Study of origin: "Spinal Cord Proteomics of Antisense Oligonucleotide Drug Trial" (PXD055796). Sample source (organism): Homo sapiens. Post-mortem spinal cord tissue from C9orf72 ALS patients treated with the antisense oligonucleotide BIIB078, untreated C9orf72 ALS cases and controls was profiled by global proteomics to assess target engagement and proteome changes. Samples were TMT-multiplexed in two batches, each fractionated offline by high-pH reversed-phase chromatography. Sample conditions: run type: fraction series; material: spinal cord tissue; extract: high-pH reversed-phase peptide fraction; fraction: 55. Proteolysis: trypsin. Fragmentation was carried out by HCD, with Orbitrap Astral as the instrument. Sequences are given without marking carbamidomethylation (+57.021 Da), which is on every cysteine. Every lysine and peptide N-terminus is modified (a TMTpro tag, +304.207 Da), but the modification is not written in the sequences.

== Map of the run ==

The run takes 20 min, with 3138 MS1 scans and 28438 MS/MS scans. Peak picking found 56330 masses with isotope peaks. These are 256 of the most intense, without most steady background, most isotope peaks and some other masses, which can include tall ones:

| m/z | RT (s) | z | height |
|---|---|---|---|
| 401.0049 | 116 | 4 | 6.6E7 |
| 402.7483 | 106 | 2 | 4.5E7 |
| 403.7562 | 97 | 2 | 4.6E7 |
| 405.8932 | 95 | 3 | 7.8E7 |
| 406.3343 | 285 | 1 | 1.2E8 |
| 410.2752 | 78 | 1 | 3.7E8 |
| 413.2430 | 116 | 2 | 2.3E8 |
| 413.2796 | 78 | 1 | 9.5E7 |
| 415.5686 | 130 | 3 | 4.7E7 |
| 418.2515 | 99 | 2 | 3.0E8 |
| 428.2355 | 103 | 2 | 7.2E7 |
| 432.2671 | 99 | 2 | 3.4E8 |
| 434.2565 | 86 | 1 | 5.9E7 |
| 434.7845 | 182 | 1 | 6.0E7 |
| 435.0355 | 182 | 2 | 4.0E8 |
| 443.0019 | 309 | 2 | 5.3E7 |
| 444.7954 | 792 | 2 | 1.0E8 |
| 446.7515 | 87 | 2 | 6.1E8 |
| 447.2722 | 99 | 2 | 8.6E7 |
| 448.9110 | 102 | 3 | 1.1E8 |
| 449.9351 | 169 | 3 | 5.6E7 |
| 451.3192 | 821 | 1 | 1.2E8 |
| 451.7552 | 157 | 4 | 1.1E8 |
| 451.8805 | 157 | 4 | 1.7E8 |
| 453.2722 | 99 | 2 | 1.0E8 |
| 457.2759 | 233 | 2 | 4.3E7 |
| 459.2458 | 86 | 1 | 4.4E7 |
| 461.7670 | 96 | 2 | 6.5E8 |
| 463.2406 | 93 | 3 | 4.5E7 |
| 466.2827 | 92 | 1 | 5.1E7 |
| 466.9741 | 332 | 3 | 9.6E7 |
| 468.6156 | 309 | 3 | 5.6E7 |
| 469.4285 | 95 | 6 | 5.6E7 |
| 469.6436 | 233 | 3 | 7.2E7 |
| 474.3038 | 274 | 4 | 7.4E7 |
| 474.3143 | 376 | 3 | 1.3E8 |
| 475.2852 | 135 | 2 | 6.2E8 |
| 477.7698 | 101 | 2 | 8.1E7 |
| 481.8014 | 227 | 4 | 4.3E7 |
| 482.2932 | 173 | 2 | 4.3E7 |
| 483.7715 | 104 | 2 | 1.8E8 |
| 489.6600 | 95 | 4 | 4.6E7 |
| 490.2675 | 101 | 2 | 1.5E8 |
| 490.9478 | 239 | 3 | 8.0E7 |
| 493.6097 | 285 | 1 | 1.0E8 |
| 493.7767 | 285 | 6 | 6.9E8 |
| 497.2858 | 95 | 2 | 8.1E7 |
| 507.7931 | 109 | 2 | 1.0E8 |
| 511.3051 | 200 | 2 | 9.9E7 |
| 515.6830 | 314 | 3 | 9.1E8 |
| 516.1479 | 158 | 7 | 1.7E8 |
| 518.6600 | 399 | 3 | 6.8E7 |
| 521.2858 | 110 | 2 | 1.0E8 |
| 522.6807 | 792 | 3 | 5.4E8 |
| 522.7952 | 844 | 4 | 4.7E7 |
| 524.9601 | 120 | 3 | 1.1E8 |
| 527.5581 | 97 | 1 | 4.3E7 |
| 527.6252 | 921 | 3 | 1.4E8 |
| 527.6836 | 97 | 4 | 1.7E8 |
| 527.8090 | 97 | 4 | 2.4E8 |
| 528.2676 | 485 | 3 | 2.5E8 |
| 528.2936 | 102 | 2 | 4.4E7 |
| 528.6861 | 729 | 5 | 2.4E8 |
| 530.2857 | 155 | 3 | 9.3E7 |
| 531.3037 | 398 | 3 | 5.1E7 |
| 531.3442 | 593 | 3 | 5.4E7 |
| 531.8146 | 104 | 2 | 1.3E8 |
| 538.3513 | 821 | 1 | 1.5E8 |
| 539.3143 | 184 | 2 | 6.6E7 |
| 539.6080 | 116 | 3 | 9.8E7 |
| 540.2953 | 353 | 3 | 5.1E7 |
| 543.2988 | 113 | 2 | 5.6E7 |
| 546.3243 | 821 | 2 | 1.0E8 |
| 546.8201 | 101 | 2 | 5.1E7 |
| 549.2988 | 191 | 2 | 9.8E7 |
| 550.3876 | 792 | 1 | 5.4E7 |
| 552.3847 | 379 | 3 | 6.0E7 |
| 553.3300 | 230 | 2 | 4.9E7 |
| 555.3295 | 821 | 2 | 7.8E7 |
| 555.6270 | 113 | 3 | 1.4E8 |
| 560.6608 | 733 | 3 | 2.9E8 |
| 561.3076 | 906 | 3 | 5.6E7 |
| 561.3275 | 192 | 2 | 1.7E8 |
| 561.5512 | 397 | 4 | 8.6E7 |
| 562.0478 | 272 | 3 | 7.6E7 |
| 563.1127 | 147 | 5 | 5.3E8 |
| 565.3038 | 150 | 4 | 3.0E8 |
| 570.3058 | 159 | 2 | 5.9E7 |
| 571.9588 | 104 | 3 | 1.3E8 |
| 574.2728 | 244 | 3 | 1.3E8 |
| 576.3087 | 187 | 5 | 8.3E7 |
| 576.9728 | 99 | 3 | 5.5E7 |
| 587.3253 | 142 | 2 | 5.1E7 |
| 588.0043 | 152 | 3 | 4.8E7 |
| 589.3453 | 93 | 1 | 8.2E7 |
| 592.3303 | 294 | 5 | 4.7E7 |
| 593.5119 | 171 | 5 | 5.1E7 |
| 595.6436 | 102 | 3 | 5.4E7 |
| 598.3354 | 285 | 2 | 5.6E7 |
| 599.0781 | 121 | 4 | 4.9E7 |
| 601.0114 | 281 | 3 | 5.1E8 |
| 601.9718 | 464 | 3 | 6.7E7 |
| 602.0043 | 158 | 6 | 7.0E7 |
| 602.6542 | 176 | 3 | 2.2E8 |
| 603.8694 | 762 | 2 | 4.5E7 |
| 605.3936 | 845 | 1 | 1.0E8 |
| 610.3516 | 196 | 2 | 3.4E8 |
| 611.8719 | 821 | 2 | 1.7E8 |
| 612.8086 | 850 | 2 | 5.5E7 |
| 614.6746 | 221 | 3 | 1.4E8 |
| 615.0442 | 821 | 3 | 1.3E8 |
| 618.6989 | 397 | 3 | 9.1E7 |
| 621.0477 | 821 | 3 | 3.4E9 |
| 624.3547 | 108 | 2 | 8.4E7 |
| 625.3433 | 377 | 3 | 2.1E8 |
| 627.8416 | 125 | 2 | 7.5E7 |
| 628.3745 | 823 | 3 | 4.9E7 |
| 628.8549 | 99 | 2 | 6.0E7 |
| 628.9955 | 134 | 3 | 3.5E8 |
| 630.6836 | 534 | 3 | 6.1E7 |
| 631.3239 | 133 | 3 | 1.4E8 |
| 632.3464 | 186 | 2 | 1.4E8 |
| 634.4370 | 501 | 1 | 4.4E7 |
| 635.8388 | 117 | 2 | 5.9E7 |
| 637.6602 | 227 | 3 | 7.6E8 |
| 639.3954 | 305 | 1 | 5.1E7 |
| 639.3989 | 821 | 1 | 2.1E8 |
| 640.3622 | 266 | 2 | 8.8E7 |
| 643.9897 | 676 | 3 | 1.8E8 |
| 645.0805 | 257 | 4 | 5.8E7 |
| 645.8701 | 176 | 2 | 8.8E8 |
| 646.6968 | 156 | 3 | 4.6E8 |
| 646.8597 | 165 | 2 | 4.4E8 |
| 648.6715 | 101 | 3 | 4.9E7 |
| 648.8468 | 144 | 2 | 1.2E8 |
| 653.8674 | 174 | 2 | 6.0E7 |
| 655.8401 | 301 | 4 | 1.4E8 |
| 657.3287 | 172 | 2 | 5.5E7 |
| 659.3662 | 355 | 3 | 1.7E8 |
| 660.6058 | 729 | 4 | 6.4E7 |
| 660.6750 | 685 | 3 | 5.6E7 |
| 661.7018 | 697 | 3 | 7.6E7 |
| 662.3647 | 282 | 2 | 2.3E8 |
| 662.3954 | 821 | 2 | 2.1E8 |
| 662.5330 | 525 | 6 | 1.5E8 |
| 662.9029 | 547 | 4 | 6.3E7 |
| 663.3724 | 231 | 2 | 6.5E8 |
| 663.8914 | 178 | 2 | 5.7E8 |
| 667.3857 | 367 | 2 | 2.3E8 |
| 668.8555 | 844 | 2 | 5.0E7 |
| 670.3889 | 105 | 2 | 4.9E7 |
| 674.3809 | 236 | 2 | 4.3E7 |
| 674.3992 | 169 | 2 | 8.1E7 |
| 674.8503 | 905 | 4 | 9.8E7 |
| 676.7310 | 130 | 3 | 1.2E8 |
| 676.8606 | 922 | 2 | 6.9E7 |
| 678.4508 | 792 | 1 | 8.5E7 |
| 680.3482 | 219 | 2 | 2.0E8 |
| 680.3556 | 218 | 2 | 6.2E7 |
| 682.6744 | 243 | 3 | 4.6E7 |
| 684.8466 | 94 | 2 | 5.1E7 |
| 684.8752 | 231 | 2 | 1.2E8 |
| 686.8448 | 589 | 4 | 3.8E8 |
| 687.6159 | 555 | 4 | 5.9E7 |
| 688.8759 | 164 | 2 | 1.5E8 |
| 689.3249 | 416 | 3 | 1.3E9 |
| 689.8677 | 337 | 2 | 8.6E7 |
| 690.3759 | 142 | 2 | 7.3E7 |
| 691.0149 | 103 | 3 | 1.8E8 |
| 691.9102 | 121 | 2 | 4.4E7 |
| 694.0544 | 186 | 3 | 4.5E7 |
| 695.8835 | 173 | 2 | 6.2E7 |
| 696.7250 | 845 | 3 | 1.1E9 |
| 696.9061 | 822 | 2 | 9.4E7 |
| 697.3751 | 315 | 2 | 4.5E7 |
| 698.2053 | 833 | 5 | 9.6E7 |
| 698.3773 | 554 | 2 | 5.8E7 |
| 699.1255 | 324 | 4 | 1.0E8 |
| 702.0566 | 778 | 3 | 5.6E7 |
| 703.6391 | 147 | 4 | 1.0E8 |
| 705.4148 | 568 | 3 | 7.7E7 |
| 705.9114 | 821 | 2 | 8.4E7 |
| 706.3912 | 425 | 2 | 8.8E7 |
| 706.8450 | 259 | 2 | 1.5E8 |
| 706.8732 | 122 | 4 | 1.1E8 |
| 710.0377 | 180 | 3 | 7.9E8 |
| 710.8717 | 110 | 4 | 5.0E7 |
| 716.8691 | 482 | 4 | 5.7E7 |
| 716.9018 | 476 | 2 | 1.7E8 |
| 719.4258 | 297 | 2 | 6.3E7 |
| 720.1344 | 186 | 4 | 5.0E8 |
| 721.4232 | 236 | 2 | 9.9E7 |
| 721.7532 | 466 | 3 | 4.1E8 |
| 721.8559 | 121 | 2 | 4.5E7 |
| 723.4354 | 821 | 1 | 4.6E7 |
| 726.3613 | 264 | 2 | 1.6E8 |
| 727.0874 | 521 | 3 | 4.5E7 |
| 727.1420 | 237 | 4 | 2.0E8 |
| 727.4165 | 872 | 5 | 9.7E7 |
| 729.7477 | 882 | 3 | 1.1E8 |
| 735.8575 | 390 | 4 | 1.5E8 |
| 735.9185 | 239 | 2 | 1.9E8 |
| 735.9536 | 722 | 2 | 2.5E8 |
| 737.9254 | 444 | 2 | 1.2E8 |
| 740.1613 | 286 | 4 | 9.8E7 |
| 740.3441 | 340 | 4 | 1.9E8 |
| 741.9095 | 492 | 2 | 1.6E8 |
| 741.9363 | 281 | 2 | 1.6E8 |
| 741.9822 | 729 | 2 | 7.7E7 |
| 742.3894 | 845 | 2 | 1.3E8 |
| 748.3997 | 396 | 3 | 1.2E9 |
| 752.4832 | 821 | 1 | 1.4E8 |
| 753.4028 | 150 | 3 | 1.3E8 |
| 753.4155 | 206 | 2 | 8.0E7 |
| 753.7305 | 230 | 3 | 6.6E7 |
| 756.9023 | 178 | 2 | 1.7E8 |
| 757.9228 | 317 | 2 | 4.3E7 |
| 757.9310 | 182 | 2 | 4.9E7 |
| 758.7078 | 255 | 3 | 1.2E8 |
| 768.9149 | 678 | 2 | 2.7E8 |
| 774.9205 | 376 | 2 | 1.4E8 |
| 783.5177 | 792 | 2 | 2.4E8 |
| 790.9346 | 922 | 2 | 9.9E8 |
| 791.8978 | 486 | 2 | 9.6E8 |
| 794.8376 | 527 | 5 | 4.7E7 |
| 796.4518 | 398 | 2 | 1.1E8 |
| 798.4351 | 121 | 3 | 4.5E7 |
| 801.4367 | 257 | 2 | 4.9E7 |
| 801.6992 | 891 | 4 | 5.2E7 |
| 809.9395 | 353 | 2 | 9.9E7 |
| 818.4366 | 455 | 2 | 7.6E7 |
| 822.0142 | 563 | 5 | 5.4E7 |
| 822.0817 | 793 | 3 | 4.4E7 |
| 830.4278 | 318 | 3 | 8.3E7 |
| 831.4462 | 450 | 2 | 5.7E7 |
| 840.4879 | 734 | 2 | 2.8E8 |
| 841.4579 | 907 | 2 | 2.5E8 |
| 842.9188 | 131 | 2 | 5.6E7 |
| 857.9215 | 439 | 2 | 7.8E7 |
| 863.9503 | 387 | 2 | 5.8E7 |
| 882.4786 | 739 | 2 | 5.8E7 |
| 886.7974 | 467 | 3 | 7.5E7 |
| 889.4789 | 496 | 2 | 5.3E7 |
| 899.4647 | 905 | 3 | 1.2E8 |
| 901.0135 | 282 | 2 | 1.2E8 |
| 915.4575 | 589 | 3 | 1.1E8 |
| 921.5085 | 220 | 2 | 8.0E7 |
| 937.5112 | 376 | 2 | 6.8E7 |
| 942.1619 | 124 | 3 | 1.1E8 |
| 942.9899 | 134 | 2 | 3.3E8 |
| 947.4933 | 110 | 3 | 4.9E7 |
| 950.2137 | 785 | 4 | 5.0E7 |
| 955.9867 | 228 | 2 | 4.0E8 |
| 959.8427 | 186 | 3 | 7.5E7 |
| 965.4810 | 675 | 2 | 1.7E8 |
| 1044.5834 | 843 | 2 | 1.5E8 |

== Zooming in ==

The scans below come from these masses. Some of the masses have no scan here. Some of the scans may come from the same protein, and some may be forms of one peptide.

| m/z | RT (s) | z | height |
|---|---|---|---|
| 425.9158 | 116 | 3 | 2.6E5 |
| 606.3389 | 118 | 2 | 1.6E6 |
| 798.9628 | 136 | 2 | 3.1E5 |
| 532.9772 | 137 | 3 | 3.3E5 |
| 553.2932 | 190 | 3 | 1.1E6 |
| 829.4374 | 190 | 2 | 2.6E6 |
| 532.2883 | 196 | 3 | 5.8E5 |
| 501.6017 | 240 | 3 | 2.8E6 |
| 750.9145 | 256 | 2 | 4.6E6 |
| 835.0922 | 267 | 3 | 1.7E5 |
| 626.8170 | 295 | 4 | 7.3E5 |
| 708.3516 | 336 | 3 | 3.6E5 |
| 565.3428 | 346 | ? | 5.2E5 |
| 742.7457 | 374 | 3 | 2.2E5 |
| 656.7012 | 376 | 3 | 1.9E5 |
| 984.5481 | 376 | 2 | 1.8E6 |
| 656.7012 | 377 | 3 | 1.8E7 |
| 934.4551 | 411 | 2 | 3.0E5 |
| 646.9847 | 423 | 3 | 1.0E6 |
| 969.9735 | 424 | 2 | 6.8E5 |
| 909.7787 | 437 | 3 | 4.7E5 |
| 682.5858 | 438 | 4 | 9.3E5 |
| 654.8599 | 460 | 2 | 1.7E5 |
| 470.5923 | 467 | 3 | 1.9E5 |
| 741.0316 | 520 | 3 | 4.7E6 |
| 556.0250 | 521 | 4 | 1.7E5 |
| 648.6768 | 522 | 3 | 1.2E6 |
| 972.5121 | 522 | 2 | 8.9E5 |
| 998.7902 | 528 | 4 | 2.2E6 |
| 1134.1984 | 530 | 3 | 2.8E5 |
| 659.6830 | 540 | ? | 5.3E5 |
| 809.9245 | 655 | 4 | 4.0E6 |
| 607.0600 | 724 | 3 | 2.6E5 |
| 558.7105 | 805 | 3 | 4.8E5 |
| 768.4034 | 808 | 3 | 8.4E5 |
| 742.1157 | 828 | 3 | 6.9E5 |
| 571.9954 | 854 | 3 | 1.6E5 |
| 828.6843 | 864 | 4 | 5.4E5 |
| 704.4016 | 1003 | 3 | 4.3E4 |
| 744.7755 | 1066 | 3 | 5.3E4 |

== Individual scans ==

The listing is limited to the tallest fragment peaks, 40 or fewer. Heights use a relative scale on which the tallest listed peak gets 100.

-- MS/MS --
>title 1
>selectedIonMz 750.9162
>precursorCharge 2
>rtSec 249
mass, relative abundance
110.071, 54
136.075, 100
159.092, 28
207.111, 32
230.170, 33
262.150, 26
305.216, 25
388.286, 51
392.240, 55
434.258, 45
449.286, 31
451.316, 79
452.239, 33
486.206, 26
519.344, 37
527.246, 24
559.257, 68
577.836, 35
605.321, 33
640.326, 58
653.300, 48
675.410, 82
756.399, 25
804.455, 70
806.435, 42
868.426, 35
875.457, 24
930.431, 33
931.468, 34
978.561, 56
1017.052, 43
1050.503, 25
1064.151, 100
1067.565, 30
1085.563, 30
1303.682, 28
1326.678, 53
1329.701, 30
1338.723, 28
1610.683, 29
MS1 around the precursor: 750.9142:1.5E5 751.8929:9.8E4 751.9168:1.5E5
ID: ELQEMDK (95%)
Peak annotations: y1 (451.32), y6 (1067.57), b1 (434.26), b3 (675.41), b4 (804.46), b6 (1050.50), a2 (519.34), cleaved tag (305.22)

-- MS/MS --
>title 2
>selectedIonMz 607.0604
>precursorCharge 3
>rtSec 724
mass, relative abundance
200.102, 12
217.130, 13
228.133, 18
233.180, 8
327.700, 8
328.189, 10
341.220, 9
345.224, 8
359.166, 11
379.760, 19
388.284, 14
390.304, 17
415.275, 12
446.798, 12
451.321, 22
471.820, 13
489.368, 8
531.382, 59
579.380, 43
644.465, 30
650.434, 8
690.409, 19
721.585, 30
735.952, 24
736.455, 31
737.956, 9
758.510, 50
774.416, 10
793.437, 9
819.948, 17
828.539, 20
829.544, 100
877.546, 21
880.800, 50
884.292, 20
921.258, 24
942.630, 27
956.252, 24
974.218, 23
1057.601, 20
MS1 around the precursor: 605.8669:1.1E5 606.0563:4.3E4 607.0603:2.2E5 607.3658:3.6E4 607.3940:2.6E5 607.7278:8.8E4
ID: IILNALVAQQK (99%)
Peak annotations: y1 (451.32), y2 (579.38), y5 (877.55), b2 (531.38), b3 (644.47), b4 (758.51), b5 (829.54), b6 (942.63), y3-17 (690.41), a1 (390.30), int AQ (200.10), int LN (228.13), int ILN (341.22)

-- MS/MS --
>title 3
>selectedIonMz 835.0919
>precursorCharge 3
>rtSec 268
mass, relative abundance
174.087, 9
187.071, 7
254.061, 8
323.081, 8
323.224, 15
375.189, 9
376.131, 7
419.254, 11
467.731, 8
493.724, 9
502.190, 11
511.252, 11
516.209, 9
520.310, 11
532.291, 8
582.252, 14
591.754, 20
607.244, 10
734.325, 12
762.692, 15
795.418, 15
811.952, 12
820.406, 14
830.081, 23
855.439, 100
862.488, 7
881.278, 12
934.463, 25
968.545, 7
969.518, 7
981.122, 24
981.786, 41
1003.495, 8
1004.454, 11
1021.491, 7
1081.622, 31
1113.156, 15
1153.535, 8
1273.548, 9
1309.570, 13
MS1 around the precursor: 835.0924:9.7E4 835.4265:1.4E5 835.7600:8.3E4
ID: NTNDANSCQIIIPQNQVNR (99%)
Peak annotations: y7 (855.44), y8 (968.55), y9 (1081.62), b1 (419.25), b2 (520.31), b5 (820.41), b6 (934.46), b7 (1021.49), b9 (1309.57), b7-18 (1003.50), b7-17 (1004.45), int SCQ (376.13)

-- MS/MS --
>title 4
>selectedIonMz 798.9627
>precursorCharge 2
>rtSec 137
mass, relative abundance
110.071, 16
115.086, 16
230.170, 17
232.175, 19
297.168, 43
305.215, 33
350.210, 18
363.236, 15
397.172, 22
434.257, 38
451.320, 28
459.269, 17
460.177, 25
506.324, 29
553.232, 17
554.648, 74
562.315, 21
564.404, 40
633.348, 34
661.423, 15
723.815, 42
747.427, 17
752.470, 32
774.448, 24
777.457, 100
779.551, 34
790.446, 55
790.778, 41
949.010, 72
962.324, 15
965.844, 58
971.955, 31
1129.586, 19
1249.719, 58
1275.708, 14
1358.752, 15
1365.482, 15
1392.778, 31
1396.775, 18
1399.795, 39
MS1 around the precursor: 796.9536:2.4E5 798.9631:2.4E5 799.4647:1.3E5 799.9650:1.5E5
ID: EQAREDLK (95%)
Peak annotations: y1 (451.32), y2 (564.40), b1 (434.26), b2 (562.32), b3 (633.35), y3-18 (661.42), b7-17 (1129.59), precursor-17(2+) (790.45), cleaved tag (305.22)

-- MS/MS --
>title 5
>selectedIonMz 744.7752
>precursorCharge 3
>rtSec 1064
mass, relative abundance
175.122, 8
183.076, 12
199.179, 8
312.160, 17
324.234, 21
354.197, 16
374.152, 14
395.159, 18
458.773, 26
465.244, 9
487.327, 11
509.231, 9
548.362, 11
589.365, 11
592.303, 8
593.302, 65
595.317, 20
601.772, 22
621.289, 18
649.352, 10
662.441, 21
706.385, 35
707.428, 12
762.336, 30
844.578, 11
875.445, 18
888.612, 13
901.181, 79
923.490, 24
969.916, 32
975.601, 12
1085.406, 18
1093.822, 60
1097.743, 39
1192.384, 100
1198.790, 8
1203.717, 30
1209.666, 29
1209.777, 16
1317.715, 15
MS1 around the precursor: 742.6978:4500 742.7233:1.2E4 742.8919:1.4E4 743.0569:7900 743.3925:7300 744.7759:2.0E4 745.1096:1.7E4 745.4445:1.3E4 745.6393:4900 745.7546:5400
ID: CGAIAEQTPILLLFLLR (90%)
Peak annotations: y9 (1097.74), y10 (1198.79), b1 (465.24), b3 (593.30), b4 (706.39)

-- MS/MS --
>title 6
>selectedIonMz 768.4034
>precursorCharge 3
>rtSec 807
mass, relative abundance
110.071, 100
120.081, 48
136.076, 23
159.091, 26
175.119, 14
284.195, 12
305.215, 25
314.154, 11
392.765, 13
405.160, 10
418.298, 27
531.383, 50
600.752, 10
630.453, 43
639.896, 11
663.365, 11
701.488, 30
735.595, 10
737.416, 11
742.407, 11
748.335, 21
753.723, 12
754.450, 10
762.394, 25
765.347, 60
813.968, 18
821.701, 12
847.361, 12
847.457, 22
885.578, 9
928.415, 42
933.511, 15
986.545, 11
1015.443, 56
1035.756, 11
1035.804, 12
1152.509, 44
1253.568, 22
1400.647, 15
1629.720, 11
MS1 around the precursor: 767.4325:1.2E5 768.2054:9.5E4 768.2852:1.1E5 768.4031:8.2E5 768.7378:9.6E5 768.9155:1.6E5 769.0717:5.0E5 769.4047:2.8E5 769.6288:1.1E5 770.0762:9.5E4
ID: LLVATTFTHSYPFCWR (99%)
Peak annotations: y1 (175.12), y5 (765.35), y6 (928.42), y7 (1015.44), y8 (1152.51), y9 (1253.57), b1 (418.30), b2 (531.38), b3 (630.45), b4 (701.49), y5-17 (748.34), b6-18 (885.58), precursor-18(3+) (762.39), int LVA (284.20), int PFC (405.16), imm H (110.07), imm F (120.08), imm Y (136.08), imm W (159.09), cleaved tag (305.22)

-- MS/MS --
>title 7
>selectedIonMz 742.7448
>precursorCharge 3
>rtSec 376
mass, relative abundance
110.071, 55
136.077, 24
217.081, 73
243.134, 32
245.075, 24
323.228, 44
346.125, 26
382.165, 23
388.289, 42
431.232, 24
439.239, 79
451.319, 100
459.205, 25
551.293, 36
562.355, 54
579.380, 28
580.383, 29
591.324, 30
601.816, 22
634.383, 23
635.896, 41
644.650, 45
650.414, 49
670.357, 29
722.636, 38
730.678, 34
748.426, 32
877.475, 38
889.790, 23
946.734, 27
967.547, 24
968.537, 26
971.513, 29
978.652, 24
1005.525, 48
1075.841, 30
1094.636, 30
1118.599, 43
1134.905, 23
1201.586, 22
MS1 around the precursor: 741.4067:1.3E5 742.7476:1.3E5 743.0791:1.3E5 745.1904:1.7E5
ID: TR[Deamidated]ANEQLTDELAQK (99%)
Peak annotations: y1 (451.32), y2 (579.38), y3 (650.41), b3 (634.38), b4 (748.43), b5 (877.48), b5(2+) (439.24), b6 (1005.53), b7 (1118.60), y2-17 (562.36), b7-17(2+) (551.29), b8-17(2+) (601.82), int TDE (346.13), int LTDE (459.21)

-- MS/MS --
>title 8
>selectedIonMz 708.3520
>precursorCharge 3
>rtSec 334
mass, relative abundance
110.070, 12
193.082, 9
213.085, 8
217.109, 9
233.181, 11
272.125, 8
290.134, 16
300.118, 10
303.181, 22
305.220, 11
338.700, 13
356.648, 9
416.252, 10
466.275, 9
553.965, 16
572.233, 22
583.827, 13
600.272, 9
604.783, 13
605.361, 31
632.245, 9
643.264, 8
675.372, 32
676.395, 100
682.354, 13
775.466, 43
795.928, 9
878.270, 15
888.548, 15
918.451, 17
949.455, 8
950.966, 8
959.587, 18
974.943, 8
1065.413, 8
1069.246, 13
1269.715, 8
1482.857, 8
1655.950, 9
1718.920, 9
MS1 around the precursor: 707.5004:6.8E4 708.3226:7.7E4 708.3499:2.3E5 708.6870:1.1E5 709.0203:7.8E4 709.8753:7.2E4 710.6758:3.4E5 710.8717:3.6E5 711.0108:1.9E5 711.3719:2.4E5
ID: GATAAVLAPDSSNASSEPSS (90%)
Peak annotations: y2 (193.08), y3 (290.13), b4 (605.36), b5 (676.40), b6 (775.47), b7 (888.55), b8 (959.59), y3-18 (272.13), int PDS (300.12), int PDSSNA (572.23)

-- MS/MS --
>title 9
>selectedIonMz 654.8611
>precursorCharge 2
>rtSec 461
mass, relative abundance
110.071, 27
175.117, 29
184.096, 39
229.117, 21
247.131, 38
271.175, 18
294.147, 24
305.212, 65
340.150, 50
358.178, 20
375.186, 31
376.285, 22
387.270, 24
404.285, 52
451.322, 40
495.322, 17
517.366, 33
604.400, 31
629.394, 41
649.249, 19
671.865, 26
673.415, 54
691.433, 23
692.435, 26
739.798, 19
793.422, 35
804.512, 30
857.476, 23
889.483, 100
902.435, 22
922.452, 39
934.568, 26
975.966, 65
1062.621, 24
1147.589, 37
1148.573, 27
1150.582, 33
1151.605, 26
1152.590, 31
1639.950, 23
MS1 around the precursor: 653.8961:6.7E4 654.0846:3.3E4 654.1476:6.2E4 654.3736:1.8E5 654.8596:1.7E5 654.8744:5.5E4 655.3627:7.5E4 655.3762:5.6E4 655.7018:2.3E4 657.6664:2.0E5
ID: DMELEVLR (95%)
Peak annotations: y1 (175.12), y3 (387.27), y5 (629.39), y7 (889.48), b4 (793.42), b5 (922.45), y2-17 (271.18), cleaved tag (305.21)

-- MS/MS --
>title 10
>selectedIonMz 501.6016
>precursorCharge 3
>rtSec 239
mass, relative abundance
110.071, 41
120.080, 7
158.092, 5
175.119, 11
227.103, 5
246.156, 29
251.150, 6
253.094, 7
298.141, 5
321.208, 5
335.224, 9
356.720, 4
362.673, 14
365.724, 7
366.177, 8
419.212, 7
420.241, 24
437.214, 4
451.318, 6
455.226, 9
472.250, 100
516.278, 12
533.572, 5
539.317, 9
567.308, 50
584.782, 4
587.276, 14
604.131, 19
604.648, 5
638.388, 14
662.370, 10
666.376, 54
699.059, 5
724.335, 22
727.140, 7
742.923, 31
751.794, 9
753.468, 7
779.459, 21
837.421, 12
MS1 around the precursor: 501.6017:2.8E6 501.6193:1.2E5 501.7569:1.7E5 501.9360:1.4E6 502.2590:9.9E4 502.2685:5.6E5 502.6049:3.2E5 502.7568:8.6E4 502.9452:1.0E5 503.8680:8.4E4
ID: DFVLHDPEAR (99%)
Peak annotations: y1 (175.12), y2 (246.16), y4 (472.25), y5 (587.28), y6 (724.34), y6(2+) (362.67), y7 (837.42), y7(2+) (419.21), b1 (420.24), b2 (567.31), b3 (666.38), b4 (779.46), b6(2+) (516.28), y1-17 (158.09), y4-17 (455.23), a2 (539.32), a3 (638.39), int PE (227.10), int LH (251.15), int HD (253.09), int PEA (298.14), int LHD (366.18), imm H (110.07), imm F (120.08)

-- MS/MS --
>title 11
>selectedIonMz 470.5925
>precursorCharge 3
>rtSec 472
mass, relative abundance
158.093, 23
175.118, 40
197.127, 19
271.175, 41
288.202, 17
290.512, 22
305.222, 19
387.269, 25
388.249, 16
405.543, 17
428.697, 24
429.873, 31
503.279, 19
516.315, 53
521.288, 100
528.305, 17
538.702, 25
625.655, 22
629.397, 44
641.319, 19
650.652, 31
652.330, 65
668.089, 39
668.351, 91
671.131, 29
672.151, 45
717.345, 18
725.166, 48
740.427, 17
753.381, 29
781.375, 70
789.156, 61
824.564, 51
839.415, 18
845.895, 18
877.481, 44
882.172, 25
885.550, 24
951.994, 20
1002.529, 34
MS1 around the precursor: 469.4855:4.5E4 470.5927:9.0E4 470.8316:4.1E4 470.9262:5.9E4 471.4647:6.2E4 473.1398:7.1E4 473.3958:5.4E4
Against scan 9, this peptide measures about 101.05 Da heavier. Recurring here: that scan's y1, y3 and y5.
ID: TDMELEVLR (99%)
Peak annotations: y1 (175.12), y2 (288.20), y3 (387.27), y4 (516.32), y5 (629.40), b2 (521.29), b3 (652.33), b4 (781.38), y1-17 (158.09), y2-17 (271.18), y6-18 (740.43), b2-18 (503.28), a4 (753.38)

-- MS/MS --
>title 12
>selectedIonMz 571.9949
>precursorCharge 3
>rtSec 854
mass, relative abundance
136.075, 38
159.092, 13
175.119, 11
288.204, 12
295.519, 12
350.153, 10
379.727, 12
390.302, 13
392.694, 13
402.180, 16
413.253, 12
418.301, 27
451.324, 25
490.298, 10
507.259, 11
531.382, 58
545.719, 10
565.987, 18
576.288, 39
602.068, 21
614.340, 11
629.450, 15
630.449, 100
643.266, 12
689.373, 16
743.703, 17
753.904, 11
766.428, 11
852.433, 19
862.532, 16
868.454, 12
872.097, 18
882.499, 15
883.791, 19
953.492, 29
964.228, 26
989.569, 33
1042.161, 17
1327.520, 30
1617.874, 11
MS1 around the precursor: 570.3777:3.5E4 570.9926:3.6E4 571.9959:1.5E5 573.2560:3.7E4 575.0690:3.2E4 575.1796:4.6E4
ID: LIVMTYLCQIR (99%)
Peak annotations: y1 (175.12), y2 (288.20), y4 (576.29), y5 (689.37), y6 (852.43), y7 (953.49), b1 (418.30), b2 (531.38), b3 (630.45), b5 (862.53), a1 (390.30), precursor-18(3+) (565.99), int LCQ (402.18), imm Y (136.08)

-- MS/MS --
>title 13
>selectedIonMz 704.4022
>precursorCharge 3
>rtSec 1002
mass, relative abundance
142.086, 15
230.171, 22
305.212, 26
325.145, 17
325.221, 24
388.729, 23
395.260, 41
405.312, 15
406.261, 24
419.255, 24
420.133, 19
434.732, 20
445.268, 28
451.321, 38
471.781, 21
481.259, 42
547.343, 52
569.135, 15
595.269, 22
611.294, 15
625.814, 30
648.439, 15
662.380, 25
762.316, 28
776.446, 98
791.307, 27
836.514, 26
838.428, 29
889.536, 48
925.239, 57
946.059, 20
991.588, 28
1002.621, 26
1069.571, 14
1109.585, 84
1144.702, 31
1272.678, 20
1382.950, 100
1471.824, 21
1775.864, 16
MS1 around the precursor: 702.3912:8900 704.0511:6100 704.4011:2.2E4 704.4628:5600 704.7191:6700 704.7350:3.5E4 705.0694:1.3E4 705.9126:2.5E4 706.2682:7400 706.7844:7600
ID: ELTGALIASLINCYIR (90%)
Peak annotations: y4 (611.29), y6 (838.43), y9 (1109.59), b2 (547.34), b5 (776.45), b6 (889.54), b7 (1002.62), a1 (406.26)

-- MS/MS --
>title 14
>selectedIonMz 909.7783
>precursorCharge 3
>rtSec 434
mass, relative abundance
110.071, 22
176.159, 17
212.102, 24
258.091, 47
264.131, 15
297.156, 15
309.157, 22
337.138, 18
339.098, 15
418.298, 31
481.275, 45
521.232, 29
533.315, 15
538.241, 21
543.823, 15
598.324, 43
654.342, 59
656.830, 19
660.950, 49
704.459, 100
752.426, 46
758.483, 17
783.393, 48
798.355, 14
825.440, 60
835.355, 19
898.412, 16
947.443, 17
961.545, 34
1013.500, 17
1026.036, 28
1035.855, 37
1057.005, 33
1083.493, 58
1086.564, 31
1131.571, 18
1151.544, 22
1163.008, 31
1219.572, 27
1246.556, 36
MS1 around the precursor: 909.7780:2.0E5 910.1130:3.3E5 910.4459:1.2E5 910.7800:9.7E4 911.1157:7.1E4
ID: DFSEDQGYPDPPNPCPVGK (90%)
Peak annotations: y4 (704.46), y6 (961.55), y6(2+) (481.28), b3 (654.34), b5 (898.41), b7 (1083.49), b8 (1246.56), int PPN (309.16), int PDPPN (521.23)

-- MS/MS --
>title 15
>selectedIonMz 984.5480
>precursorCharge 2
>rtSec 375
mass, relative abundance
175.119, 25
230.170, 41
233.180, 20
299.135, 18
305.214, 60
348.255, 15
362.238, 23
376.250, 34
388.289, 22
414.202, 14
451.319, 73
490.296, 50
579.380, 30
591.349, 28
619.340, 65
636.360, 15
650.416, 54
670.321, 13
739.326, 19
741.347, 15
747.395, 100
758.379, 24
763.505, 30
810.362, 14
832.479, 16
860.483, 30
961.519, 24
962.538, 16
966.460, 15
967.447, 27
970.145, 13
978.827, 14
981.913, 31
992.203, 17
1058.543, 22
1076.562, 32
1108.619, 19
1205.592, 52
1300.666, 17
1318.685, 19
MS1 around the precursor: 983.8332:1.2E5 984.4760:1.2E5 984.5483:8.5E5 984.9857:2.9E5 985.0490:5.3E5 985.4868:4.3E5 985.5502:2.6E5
Compared with scan 7, this peptide measures about 258.13 Da lighter. Shared peaks include scan 7's y1, y2 and y3. Shifted by that mass: that scan's b3 to 376.25 (b1 here), b4 to 490.30 (b2 here), b5 to 619.34 (b3 here), b6 to 747.40 (b4 here), b7 to 860.48 (b5 here).
ID: ANEQLTDELAQK (99%)
Peak annotations: y1 (451.32), y2 (579.38), y3 (650.42), y4 (763.51), y7 (1108.62), b1 (376.25), b2 (490.30), b3 (619.34), b4 (747.40), b5 (860.48), b6 (961.52), b7 (1076.56), b8 (1205.59), b9 (1318.69), b7-18 (1058.54), b9-18 (1300.67), a1 (348.26), a3 (591.35), cleaved tag (305.21)

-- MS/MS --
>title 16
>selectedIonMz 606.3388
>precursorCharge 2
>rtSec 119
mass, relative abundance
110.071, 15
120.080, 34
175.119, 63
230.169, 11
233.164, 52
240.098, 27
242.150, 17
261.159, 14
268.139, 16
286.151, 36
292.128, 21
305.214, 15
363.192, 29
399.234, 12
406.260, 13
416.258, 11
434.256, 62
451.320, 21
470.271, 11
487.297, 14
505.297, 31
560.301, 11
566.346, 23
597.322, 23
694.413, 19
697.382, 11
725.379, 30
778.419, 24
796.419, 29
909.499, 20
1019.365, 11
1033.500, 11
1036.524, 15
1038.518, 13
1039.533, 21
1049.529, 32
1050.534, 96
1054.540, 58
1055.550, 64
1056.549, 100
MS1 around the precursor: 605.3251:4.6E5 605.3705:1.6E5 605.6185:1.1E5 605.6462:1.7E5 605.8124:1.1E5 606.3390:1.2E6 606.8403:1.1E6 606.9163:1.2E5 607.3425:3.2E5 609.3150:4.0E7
ID: EYQALQR (99%)
Peak annotations: y1 (175.12), y3 (416.26), y4 (487.30), y6 (778.42), b1 (434.26), b2 (597.32), b3 (725.38), b4 (796.42), b5 (909.50), y2-17 (286.15), y3-17 (399.23), y4-17 (470.27), a1 (406.26), a3 (697.38), cleaved tag (305.21)

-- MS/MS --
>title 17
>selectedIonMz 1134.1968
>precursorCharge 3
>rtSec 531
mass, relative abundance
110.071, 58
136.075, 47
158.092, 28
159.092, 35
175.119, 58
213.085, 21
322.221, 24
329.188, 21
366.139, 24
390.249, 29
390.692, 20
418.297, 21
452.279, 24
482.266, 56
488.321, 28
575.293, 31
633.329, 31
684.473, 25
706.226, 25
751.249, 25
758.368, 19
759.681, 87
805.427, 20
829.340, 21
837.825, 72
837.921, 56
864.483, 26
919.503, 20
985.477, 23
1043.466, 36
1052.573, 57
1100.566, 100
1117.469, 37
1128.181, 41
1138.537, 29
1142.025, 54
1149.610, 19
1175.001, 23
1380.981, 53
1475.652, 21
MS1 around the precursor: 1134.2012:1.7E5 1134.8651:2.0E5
ID: FASGNTVADGYSSSDSFTSDPEQIGSNVTR (60%); alternatively something else (40%)
Peak annotations: y1 (175.12), y6 (633.33), y10 (1100.57), y22(2+) (1175.00), b1 (452.28), b8 (1052.57), y1-17 (158.09), precursor-18(3+) (1128.18), imm Y (136.08)

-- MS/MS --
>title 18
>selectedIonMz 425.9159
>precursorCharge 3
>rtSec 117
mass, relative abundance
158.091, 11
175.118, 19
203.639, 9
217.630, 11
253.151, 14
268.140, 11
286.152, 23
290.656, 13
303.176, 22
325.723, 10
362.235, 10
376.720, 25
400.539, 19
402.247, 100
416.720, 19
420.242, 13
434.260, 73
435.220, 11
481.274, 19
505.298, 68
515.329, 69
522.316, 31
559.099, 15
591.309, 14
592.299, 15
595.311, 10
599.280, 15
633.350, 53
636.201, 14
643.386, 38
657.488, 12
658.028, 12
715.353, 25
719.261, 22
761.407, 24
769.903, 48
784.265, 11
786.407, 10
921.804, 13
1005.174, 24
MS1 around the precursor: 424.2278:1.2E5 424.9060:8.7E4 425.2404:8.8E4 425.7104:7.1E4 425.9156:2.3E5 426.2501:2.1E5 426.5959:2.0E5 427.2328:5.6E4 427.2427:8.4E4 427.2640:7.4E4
ID: EAQQLVQR (99%)
Peak annotations: y1 (175.12), y2 (303.18), y3 (402.25), y4 (515.33), y5 (643.39), b1 (434.26), b2 (505.30), b3 (633.35), b4 (761.41), y1-17 (158.09), y2-17 (286.15), precursor-17(3+) (420.24)

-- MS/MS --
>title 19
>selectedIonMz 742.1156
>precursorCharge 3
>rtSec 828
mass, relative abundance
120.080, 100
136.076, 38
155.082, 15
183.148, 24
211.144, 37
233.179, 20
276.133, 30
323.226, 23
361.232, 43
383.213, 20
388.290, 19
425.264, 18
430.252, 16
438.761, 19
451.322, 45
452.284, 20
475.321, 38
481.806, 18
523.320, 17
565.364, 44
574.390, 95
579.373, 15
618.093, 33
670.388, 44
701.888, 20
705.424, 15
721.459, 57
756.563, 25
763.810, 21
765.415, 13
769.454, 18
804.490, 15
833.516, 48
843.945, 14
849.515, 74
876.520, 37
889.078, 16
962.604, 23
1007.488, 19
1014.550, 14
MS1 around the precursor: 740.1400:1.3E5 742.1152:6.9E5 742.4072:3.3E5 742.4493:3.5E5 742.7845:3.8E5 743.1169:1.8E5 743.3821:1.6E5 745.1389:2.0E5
ID: VAVFQLVSSLPGR[Deamidated]NK (90%)
Peak annotations: y1 (451.32), y2 (565.36), y5 (876.52), y5(2+) (438.76), b2 (475.32), b3 (574.39), b4 (721.46), b5 (849.52), b6 (962.60), y3-17 (705.42), y5-17(2+) (430.25), int PG (155.08), int LP-28 (183.15), int LP (211.14), int FQ (276.13), imm F (120.08)

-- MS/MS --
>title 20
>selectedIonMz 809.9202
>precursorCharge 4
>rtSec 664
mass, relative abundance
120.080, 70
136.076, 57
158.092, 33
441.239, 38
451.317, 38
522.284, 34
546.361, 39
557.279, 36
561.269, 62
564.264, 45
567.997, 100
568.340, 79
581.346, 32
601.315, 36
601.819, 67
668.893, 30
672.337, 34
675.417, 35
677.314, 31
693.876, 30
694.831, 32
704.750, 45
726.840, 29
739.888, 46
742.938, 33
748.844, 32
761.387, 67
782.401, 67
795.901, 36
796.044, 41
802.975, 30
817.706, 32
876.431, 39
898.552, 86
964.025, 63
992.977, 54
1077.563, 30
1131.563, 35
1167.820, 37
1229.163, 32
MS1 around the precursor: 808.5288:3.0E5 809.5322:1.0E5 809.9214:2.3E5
ID: AGLQEGDQVLAVN[Deamidated]DVDFQDIEHSK (35%); alternatively something else (65%)
Peak annotations: y1 (451.32), y3 (675.42), y10(2+) (761.39), y12(2+) (876.43), y17(2+) (1131.56), b3 (546.36), imm F (120.08)

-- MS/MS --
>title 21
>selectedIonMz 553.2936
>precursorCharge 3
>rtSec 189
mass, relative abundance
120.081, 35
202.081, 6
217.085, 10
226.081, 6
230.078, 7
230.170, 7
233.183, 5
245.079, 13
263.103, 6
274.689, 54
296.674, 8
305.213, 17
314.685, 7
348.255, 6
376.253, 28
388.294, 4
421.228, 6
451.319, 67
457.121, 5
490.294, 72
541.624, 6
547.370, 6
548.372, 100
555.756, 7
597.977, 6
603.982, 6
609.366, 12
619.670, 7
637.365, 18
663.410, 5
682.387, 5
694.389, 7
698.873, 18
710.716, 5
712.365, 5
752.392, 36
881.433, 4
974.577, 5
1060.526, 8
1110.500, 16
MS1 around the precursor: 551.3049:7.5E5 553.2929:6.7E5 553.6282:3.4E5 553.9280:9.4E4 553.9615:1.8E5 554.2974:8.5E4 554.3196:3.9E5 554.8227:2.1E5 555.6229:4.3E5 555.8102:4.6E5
ID: ANFDENDPK (99%)
Peak annotations: y1 (451.32), y2 (548.37), y2(2+) (274.69), y3 (663.41), b1 (376.25), b2 (490.29), b3 (637.37), b4 (752.39), b5 (881.43), b7 (1110.50), a1 (348.26), a3 (609.37), int ND-28 (202.08), int ND (230.08), int DE (245.08), int FD (263.10), imm F (120.08), cleaved tag (305.21)

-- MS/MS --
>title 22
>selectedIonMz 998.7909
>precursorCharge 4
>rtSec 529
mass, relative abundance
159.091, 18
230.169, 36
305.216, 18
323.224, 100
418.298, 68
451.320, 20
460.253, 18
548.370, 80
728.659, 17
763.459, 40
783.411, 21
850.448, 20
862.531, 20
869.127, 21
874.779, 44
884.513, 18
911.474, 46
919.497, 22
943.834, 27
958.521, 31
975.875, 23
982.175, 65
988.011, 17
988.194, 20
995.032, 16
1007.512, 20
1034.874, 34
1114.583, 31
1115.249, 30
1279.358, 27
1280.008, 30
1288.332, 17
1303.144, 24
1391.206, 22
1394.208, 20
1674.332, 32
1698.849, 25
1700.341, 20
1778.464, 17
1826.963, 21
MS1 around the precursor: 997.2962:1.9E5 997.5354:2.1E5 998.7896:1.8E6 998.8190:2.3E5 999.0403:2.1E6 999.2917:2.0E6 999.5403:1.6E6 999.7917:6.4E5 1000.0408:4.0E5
ID: none found

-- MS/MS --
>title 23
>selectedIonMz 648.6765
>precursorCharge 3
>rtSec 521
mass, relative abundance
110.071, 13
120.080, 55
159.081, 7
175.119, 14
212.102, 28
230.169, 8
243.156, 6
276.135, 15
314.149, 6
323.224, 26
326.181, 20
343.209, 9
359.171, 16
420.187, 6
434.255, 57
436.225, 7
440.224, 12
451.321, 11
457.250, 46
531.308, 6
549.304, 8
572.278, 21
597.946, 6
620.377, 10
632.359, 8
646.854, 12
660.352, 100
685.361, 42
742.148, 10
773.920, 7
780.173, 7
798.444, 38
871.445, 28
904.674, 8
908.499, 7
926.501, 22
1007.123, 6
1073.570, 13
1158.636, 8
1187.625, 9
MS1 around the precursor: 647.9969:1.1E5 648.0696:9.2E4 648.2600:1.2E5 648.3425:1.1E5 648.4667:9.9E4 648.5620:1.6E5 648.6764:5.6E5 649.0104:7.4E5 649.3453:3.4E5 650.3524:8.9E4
ID: EPEPNFQLLDNPAR (99%)
Peak annotations: y1 (175.12), y3 (343.21), y4 (457.25), y5 (572.28), y6 (685.36), y7 (798.44), y8 (926.50), y9 (1073.57), b1 (434.26), b2 (531.31), b3 (660.35), b5 (871.45), y3-17 (326.18), y4-17 (440.22), y8-18 (908.50), a3 (632.36), int PN (212.10), int FQ (276.14), int PNF (359.17), imm F (120.08)

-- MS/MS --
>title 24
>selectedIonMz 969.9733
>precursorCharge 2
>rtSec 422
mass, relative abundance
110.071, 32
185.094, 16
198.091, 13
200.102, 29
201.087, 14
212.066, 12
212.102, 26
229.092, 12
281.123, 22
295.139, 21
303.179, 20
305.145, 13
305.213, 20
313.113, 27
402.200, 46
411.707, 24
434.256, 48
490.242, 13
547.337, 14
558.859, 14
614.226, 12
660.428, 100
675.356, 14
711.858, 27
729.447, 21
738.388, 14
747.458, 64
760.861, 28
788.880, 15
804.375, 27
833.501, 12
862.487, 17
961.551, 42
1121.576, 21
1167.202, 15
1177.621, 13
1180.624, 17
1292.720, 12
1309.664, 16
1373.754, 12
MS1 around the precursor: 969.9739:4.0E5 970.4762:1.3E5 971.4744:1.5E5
ID: EILSVDCSTNNPSQA (99%)
Peak annotations: y3 (305.15), y4 (402.20), b1 (434.26), b2 (547.34), b3 (660.43), b4 (747.46), b6 (961.55), b7 (1121.58), b9 (1309.66), y2-18 (200.10), y2-17 (201.09), b4-18 (729.45), int PS (185.09), int NP (212.10), int NN (229.09), cleaved tag (305.21)

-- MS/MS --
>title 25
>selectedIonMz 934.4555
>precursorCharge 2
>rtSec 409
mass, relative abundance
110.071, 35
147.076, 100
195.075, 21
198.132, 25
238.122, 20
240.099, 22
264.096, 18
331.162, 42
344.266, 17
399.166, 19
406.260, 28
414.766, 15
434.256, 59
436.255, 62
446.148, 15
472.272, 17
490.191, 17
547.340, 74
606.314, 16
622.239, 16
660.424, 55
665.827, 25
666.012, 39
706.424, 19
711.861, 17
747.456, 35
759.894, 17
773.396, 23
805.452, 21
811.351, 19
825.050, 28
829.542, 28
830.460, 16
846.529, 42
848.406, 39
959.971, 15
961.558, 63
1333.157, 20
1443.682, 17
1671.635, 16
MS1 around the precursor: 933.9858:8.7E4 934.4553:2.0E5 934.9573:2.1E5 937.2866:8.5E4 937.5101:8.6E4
Against scan 24, this peptide measures about 71.04 Da lighter. Recurring here: that scan's b1, b2, b3, b4 and b6. Moved by the same mass: that scan's y4 to 331.16 (y3 here).
ID: EILSVDCSTNNPSQ (99%)
Peak annotations: y1 (147.08), y3 (331.16), b1 (434.26), b2 (547.34), b3 (660.42), b4 (747.46), b5 (846.53), b6 (961.56), a1 (406.26)

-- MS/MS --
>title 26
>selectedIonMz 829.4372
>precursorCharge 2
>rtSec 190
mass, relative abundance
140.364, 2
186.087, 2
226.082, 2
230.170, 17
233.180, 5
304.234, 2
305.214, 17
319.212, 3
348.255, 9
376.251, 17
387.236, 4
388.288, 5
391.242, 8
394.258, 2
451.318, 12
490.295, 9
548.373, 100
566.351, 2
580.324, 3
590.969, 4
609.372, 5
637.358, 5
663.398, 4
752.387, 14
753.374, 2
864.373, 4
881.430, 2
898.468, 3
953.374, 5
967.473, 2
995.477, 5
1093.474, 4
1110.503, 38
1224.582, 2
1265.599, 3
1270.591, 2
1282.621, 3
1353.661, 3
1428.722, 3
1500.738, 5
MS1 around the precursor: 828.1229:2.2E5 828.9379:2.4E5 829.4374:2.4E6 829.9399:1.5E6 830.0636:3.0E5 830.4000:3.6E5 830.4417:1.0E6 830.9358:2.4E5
The same neutral mass as scan 21, in a different charge state and at about the same time. The peaks in common include that scan's b2, b3, b4, b5, b7, y1, y2 and y3.
ID: ANFDENDPK (99%)
Peak annotations: y1 (451.32), y2 (548.37), y3 (663.40), y8 (1282.62), b1 (376.25), b2 (490.30), b3 (637.36), b4 (752.39), b5 (881.43), b6 (995.48), b7 (1110.50), y8-17 (1265.60), b7-17 (1093.47), a1 (348.26), a3 (609.37), a6 (967.47), cleaved tag (305.21)

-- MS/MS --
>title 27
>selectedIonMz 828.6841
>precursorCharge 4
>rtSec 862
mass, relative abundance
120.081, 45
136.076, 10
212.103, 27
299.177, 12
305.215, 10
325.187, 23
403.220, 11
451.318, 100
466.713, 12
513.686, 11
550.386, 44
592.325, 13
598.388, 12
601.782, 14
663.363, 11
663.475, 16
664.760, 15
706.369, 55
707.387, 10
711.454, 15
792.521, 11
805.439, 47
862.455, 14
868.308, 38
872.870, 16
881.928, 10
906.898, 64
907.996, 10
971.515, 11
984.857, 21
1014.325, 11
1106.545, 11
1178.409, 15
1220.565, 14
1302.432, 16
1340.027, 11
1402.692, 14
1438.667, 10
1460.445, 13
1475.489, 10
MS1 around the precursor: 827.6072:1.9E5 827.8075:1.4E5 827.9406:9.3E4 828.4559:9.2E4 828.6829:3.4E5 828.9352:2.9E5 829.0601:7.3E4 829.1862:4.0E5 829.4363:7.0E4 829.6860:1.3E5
ID: DATNVGDEGGFAPNILEN[Deamidated]SEALELVK (65%); alternatively DATNVGDEGGFAPN[Deamidated]ILENSEALELVK (15%); alternatively something else (20%)
The fragments leave the site open.
Peak annotations (best match): y1 (451.32), y2 (550.39), y3 (663.48), y4 (792.52), b3 (592.33), b4 (706.37), b5 (805.44), b6 (862.46), b8 (1106.55), b10 (1220.57), b12 (1438.67), y24-17(2+) (1402.69), int PN (212.10), int PNI (325.19), imm F (120.08), cleaved tag (305.22)

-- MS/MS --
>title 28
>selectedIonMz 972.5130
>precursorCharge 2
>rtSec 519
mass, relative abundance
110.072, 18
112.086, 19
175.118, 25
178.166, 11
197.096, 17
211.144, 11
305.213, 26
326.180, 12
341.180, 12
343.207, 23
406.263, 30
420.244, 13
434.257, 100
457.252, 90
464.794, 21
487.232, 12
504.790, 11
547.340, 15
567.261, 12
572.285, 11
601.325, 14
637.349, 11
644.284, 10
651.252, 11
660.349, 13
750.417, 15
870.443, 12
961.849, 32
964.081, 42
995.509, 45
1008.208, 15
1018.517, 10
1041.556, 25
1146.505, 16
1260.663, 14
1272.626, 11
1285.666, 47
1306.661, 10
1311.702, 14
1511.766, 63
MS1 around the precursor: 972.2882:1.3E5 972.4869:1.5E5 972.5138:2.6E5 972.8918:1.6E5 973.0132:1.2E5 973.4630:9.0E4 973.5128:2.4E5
The same neutral mass as scan 23, at another charge and at about the same time. Shared peaks include that scan's b1, b3, y1, y3, y4 and y5.
ID: EPEPNFQLLDNPAR (99%)
Peak annotations: y1 (175.12), y3 (343.21), y4 (457.25), y5 (572.29), b1 (434.26), b3 (660.35), b6 (1018.52), y3-17 (326.18), a1 (406.26), int PNFQ (487.23), imm R-17 (112.09), cleaved tag (305.21)

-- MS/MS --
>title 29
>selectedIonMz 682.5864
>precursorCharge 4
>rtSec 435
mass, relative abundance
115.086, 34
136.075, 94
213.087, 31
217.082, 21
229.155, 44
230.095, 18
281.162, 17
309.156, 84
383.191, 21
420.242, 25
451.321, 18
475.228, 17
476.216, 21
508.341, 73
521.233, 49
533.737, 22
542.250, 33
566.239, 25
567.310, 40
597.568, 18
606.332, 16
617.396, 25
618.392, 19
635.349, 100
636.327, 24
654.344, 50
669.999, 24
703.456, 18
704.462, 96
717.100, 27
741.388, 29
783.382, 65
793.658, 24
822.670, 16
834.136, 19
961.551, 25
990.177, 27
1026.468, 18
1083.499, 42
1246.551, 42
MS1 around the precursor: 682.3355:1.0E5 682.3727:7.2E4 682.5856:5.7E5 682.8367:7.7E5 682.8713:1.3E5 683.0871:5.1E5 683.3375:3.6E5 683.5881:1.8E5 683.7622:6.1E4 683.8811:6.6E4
The same neutral mass as scan 14, in a different charge state and at about the same time. Recurring here: that scan's b3, b7, b8, y4 and y6.
ID: DFSEDQGYPDPPNPCPVGK (99%)
Peak annotations: y1 (451.32), y2 (508.34), y4 (704.46), y6 (961.55), y9(2+) (635.35), y11(2+) (741.39), b1 (420.24), b2 (567.31), b3 (654.34), b4 (783.38), b6 (1026.47), b7 (1083.50), b8 (1246.55), b3-18 (636.33), int PD (213.09), int SE (217.08), int PPN (309.16), int PDPPN (521.23), int PPNPC (566.24), imm Y (136.08)

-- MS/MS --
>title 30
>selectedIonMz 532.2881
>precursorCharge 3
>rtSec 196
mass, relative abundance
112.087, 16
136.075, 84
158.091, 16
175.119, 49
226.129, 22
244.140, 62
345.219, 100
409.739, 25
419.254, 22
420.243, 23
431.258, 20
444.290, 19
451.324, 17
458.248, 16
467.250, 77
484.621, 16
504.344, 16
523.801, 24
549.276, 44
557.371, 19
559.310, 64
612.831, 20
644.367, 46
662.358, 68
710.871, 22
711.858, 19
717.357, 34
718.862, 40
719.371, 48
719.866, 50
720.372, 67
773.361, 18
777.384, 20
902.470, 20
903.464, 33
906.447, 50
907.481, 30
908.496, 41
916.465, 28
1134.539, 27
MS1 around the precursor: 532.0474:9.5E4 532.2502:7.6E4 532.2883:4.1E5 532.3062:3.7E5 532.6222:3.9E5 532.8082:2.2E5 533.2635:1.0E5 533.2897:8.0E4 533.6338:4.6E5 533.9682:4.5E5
ID: RLQ[Deamidated]DDLATMAR (95%)
Peak annotations: y1 (175.12), y5 (549.28), y6 (662.36), y7 (777.38), y10 (1134.54), b4(2+) (409.74), b5(2+) (467.25), b6(2+) (523.80), b7(2+) (559.31), b10(2+) (710.87), y1-17 (158.09), y6-18 (644.37), b2-17 (557.37), b5-17 (916.47), b5-18(2+) (458.25), imm R-17 (112.09)

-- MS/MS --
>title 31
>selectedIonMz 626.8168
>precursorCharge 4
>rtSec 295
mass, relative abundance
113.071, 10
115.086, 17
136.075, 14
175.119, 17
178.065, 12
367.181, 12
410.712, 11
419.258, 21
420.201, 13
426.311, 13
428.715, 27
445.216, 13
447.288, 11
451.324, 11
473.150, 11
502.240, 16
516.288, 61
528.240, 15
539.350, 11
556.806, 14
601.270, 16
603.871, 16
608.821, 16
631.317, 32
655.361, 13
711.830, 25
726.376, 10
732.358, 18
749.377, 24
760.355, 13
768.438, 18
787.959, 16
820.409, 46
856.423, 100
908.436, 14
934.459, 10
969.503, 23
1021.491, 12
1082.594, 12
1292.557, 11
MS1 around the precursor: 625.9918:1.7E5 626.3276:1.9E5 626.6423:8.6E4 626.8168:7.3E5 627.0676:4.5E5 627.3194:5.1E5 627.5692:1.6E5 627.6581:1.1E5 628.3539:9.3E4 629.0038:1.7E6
Against scan 3, this peptide measures about 0.98 Da heavier. Recurring here: that scan's b1, b5, b6 and b7. Moved by the same mass: scan 3's y7 to 856.42, y9 to 1082.59.
ID: NTNDANSCQIIIPQN[Deamidated]QVNR (95%)
Peak annotations: y1 (175.12), y4 (516.29), y5 (631.32), y7 (856.42), y7(2+) (428.72), y8 (969.50), y9 (1082.59), b1 (419.26), b4 (749.38), b5 (820.41), b6 (934.46), b7 (1021.49), y7-17(2+) (420.20), b4-17 (732.36), b9-17 (1292.56)

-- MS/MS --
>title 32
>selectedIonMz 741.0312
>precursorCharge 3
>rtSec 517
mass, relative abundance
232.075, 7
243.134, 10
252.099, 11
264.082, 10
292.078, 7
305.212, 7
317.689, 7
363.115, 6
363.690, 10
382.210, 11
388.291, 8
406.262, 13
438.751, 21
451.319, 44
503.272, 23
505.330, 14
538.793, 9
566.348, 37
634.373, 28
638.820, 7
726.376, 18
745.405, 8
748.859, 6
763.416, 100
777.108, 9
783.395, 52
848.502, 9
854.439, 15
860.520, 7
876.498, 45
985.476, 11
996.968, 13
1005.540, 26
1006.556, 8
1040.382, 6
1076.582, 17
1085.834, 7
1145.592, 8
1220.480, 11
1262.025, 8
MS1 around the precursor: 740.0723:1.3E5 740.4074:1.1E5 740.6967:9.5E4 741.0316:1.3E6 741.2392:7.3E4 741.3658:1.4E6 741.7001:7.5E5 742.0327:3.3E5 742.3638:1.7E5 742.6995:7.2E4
ID: TVEEIEACMAGCDK (99%)
Peak annotations: y1 (451.32), y2 (566.35), y3 (726.38), y3(2+) (363.69), y4 (783.40), y5 (854.44), y6 (985.48), b1 (406.26), b2 (505.33), b3 (634.37), b4 (763.42), b5 (876.50), b6 (1005.54), b7 (1076.58), b4-18 (745.41), a5 (848.50), int AC (232.08), int EI (243.13), int CM-28 (264.08), int CM (292.08), int ACM (363.12), cleaved tag (305.21)

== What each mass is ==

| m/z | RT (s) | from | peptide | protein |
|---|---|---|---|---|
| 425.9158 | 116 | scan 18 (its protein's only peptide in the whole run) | EAQQLVQR | GRK2 (rests on one peptide) |
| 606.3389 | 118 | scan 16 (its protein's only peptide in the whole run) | EYQALQR | JAKMIP1 (or a close relative) (rests on one peptide) |
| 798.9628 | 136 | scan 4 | EQAREDLK | KIF5C |
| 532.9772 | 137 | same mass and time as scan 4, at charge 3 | EQAREDLK | KIF5C |
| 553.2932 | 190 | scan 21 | ANFDENDPK | GDI1 |
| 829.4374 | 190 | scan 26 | ANFDENDPK | GDI1 |
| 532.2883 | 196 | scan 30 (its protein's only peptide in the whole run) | RLQ[Deamidated]DDLATMAR | CEP135 (rests on one peptide) |
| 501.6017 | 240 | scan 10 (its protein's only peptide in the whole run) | DFVLHDPEAR | DPP10 (rests on one peptide) |
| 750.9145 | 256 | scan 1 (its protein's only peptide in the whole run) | ELQEMDK | ARHGDIB (rests on one peptide) |
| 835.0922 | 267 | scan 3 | NTNDANSCQIIIPQNQVNR | GDI1 (or a close relative) |
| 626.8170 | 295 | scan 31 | NTNDANSCQIIIPQN[Deamidated]QVNR | GDI1 (or a close relative) |
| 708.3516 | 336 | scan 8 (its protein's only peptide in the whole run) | GATAAVLAPDSSNASSEPSS | SEPHS2 (rests on one peptide) |
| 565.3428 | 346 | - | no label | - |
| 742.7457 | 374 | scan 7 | TR[Deamidated]ANEQLTDELAQK | KIF5C |
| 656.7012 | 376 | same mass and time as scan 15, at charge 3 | ANEQLTDELAQK | KIF5C |
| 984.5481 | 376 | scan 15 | ANEQLTDELAQK | KIF5C |
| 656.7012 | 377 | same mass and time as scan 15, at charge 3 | ANEQLTDELAQK | KIF5C |
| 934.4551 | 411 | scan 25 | EILSVDCSTNNPSQ | CLU |
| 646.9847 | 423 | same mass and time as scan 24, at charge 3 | EILSVDCSTNNPSQA | CLU |
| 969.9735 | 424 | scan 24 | EILSVDCSTNNPSQA | CLU |
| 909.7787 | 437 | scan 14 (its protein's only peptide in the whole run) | DFSEDQGYPDPPNPCPVGK | SCG5 (rests on one peptide) |
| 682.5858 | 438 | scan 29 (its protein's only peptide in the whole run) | DFSEDQGYPDPPNPCPVGK | SCG5 (rests on one peptide) |
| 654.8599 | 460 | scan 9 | DMELEVLR | PEPD |
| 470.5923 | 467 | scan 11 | TDMELEVLR | PEPD |
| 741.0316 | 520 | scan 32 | TVEEIEACMAGCDK | PEPD |
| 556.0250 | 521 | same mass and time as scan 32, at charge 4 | TVEEIEACMAGCDK | PEPD |
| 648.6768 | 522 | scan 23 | EPEPNFQLLDNPAR | PSMD1 |
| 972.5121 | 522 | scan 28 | EPEPNFQLLDNPAR | PSMD1 |
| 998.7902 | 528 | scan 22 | no label | - |
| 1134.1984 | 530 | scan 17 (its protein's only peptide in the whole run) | FASGNTVADGYSSSDSFTSDPEQIGSNVTR (uncertain) | REPS1, if the peptide is right (rests on one peptide) |
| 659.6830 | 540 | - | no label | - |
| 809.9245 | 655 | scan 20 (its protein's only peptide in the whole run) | AGLQEGDQVLAVN[Deamidated]DVDFQDIEHSK (only a guess) | PDZD11, if the peptide is right (rests on one peptide) |
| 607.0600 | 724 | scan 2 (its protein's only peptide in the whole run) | IILNALVAQQK | LPGAT1 (rests on one peptide) |
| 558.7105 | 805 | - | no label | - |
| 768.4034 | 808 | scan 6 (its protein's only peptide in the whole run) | LLVATTFTHSYPFCWR | IARS1 (rests on one peptide) |
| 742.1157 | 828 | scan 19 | VAVFQLVSSLPGR[Deamidated]NK | TECPR2 |
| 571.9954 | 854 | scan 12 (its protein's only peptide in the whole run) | LIVMTYLCQIR | EHBP1L1 (rests on one peptide) |
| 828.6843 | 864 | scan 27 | DATNVGDEGGFAPNILEN[Deamidated]SEALELVK (uncertain) | ENO2, if the peptide is right |
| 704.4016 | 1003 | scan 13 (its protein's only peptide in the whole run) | ELTGALIASLINCYIR | NUP155 (rests on one peptide) |
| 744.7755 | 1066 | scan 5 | CGAIAEQTPILLLFLLR | LRPPRC |

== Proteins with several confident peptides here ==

- Scans 3, 21, 26 and 31: 2 peptides of Rab GDP dissociation inhibitor alpha (GDI1, P31150). These scans cover residues 148-156 and 310-328 of its 447 residues. 1 of the peptides could also come from a close relative.
- Scans 4, 7 and 15: 3 peptides of Kinesin heavy chain isoform 5C (KIF5C, O60282). These scans cover residues 509-522 and 778-785 of its 957 residues.
- Scans 9, 11 and 32: 3 peptides of Xaa-Pro dipeptidase (PEPD, P12955). These scans cover residues 188-196 and 471-484 of its 493 residues.
- Scans 24 and 25: 2 peptides of Clusterin (CLU, P10909). These scans cover residues 307-321 of its 449 residues.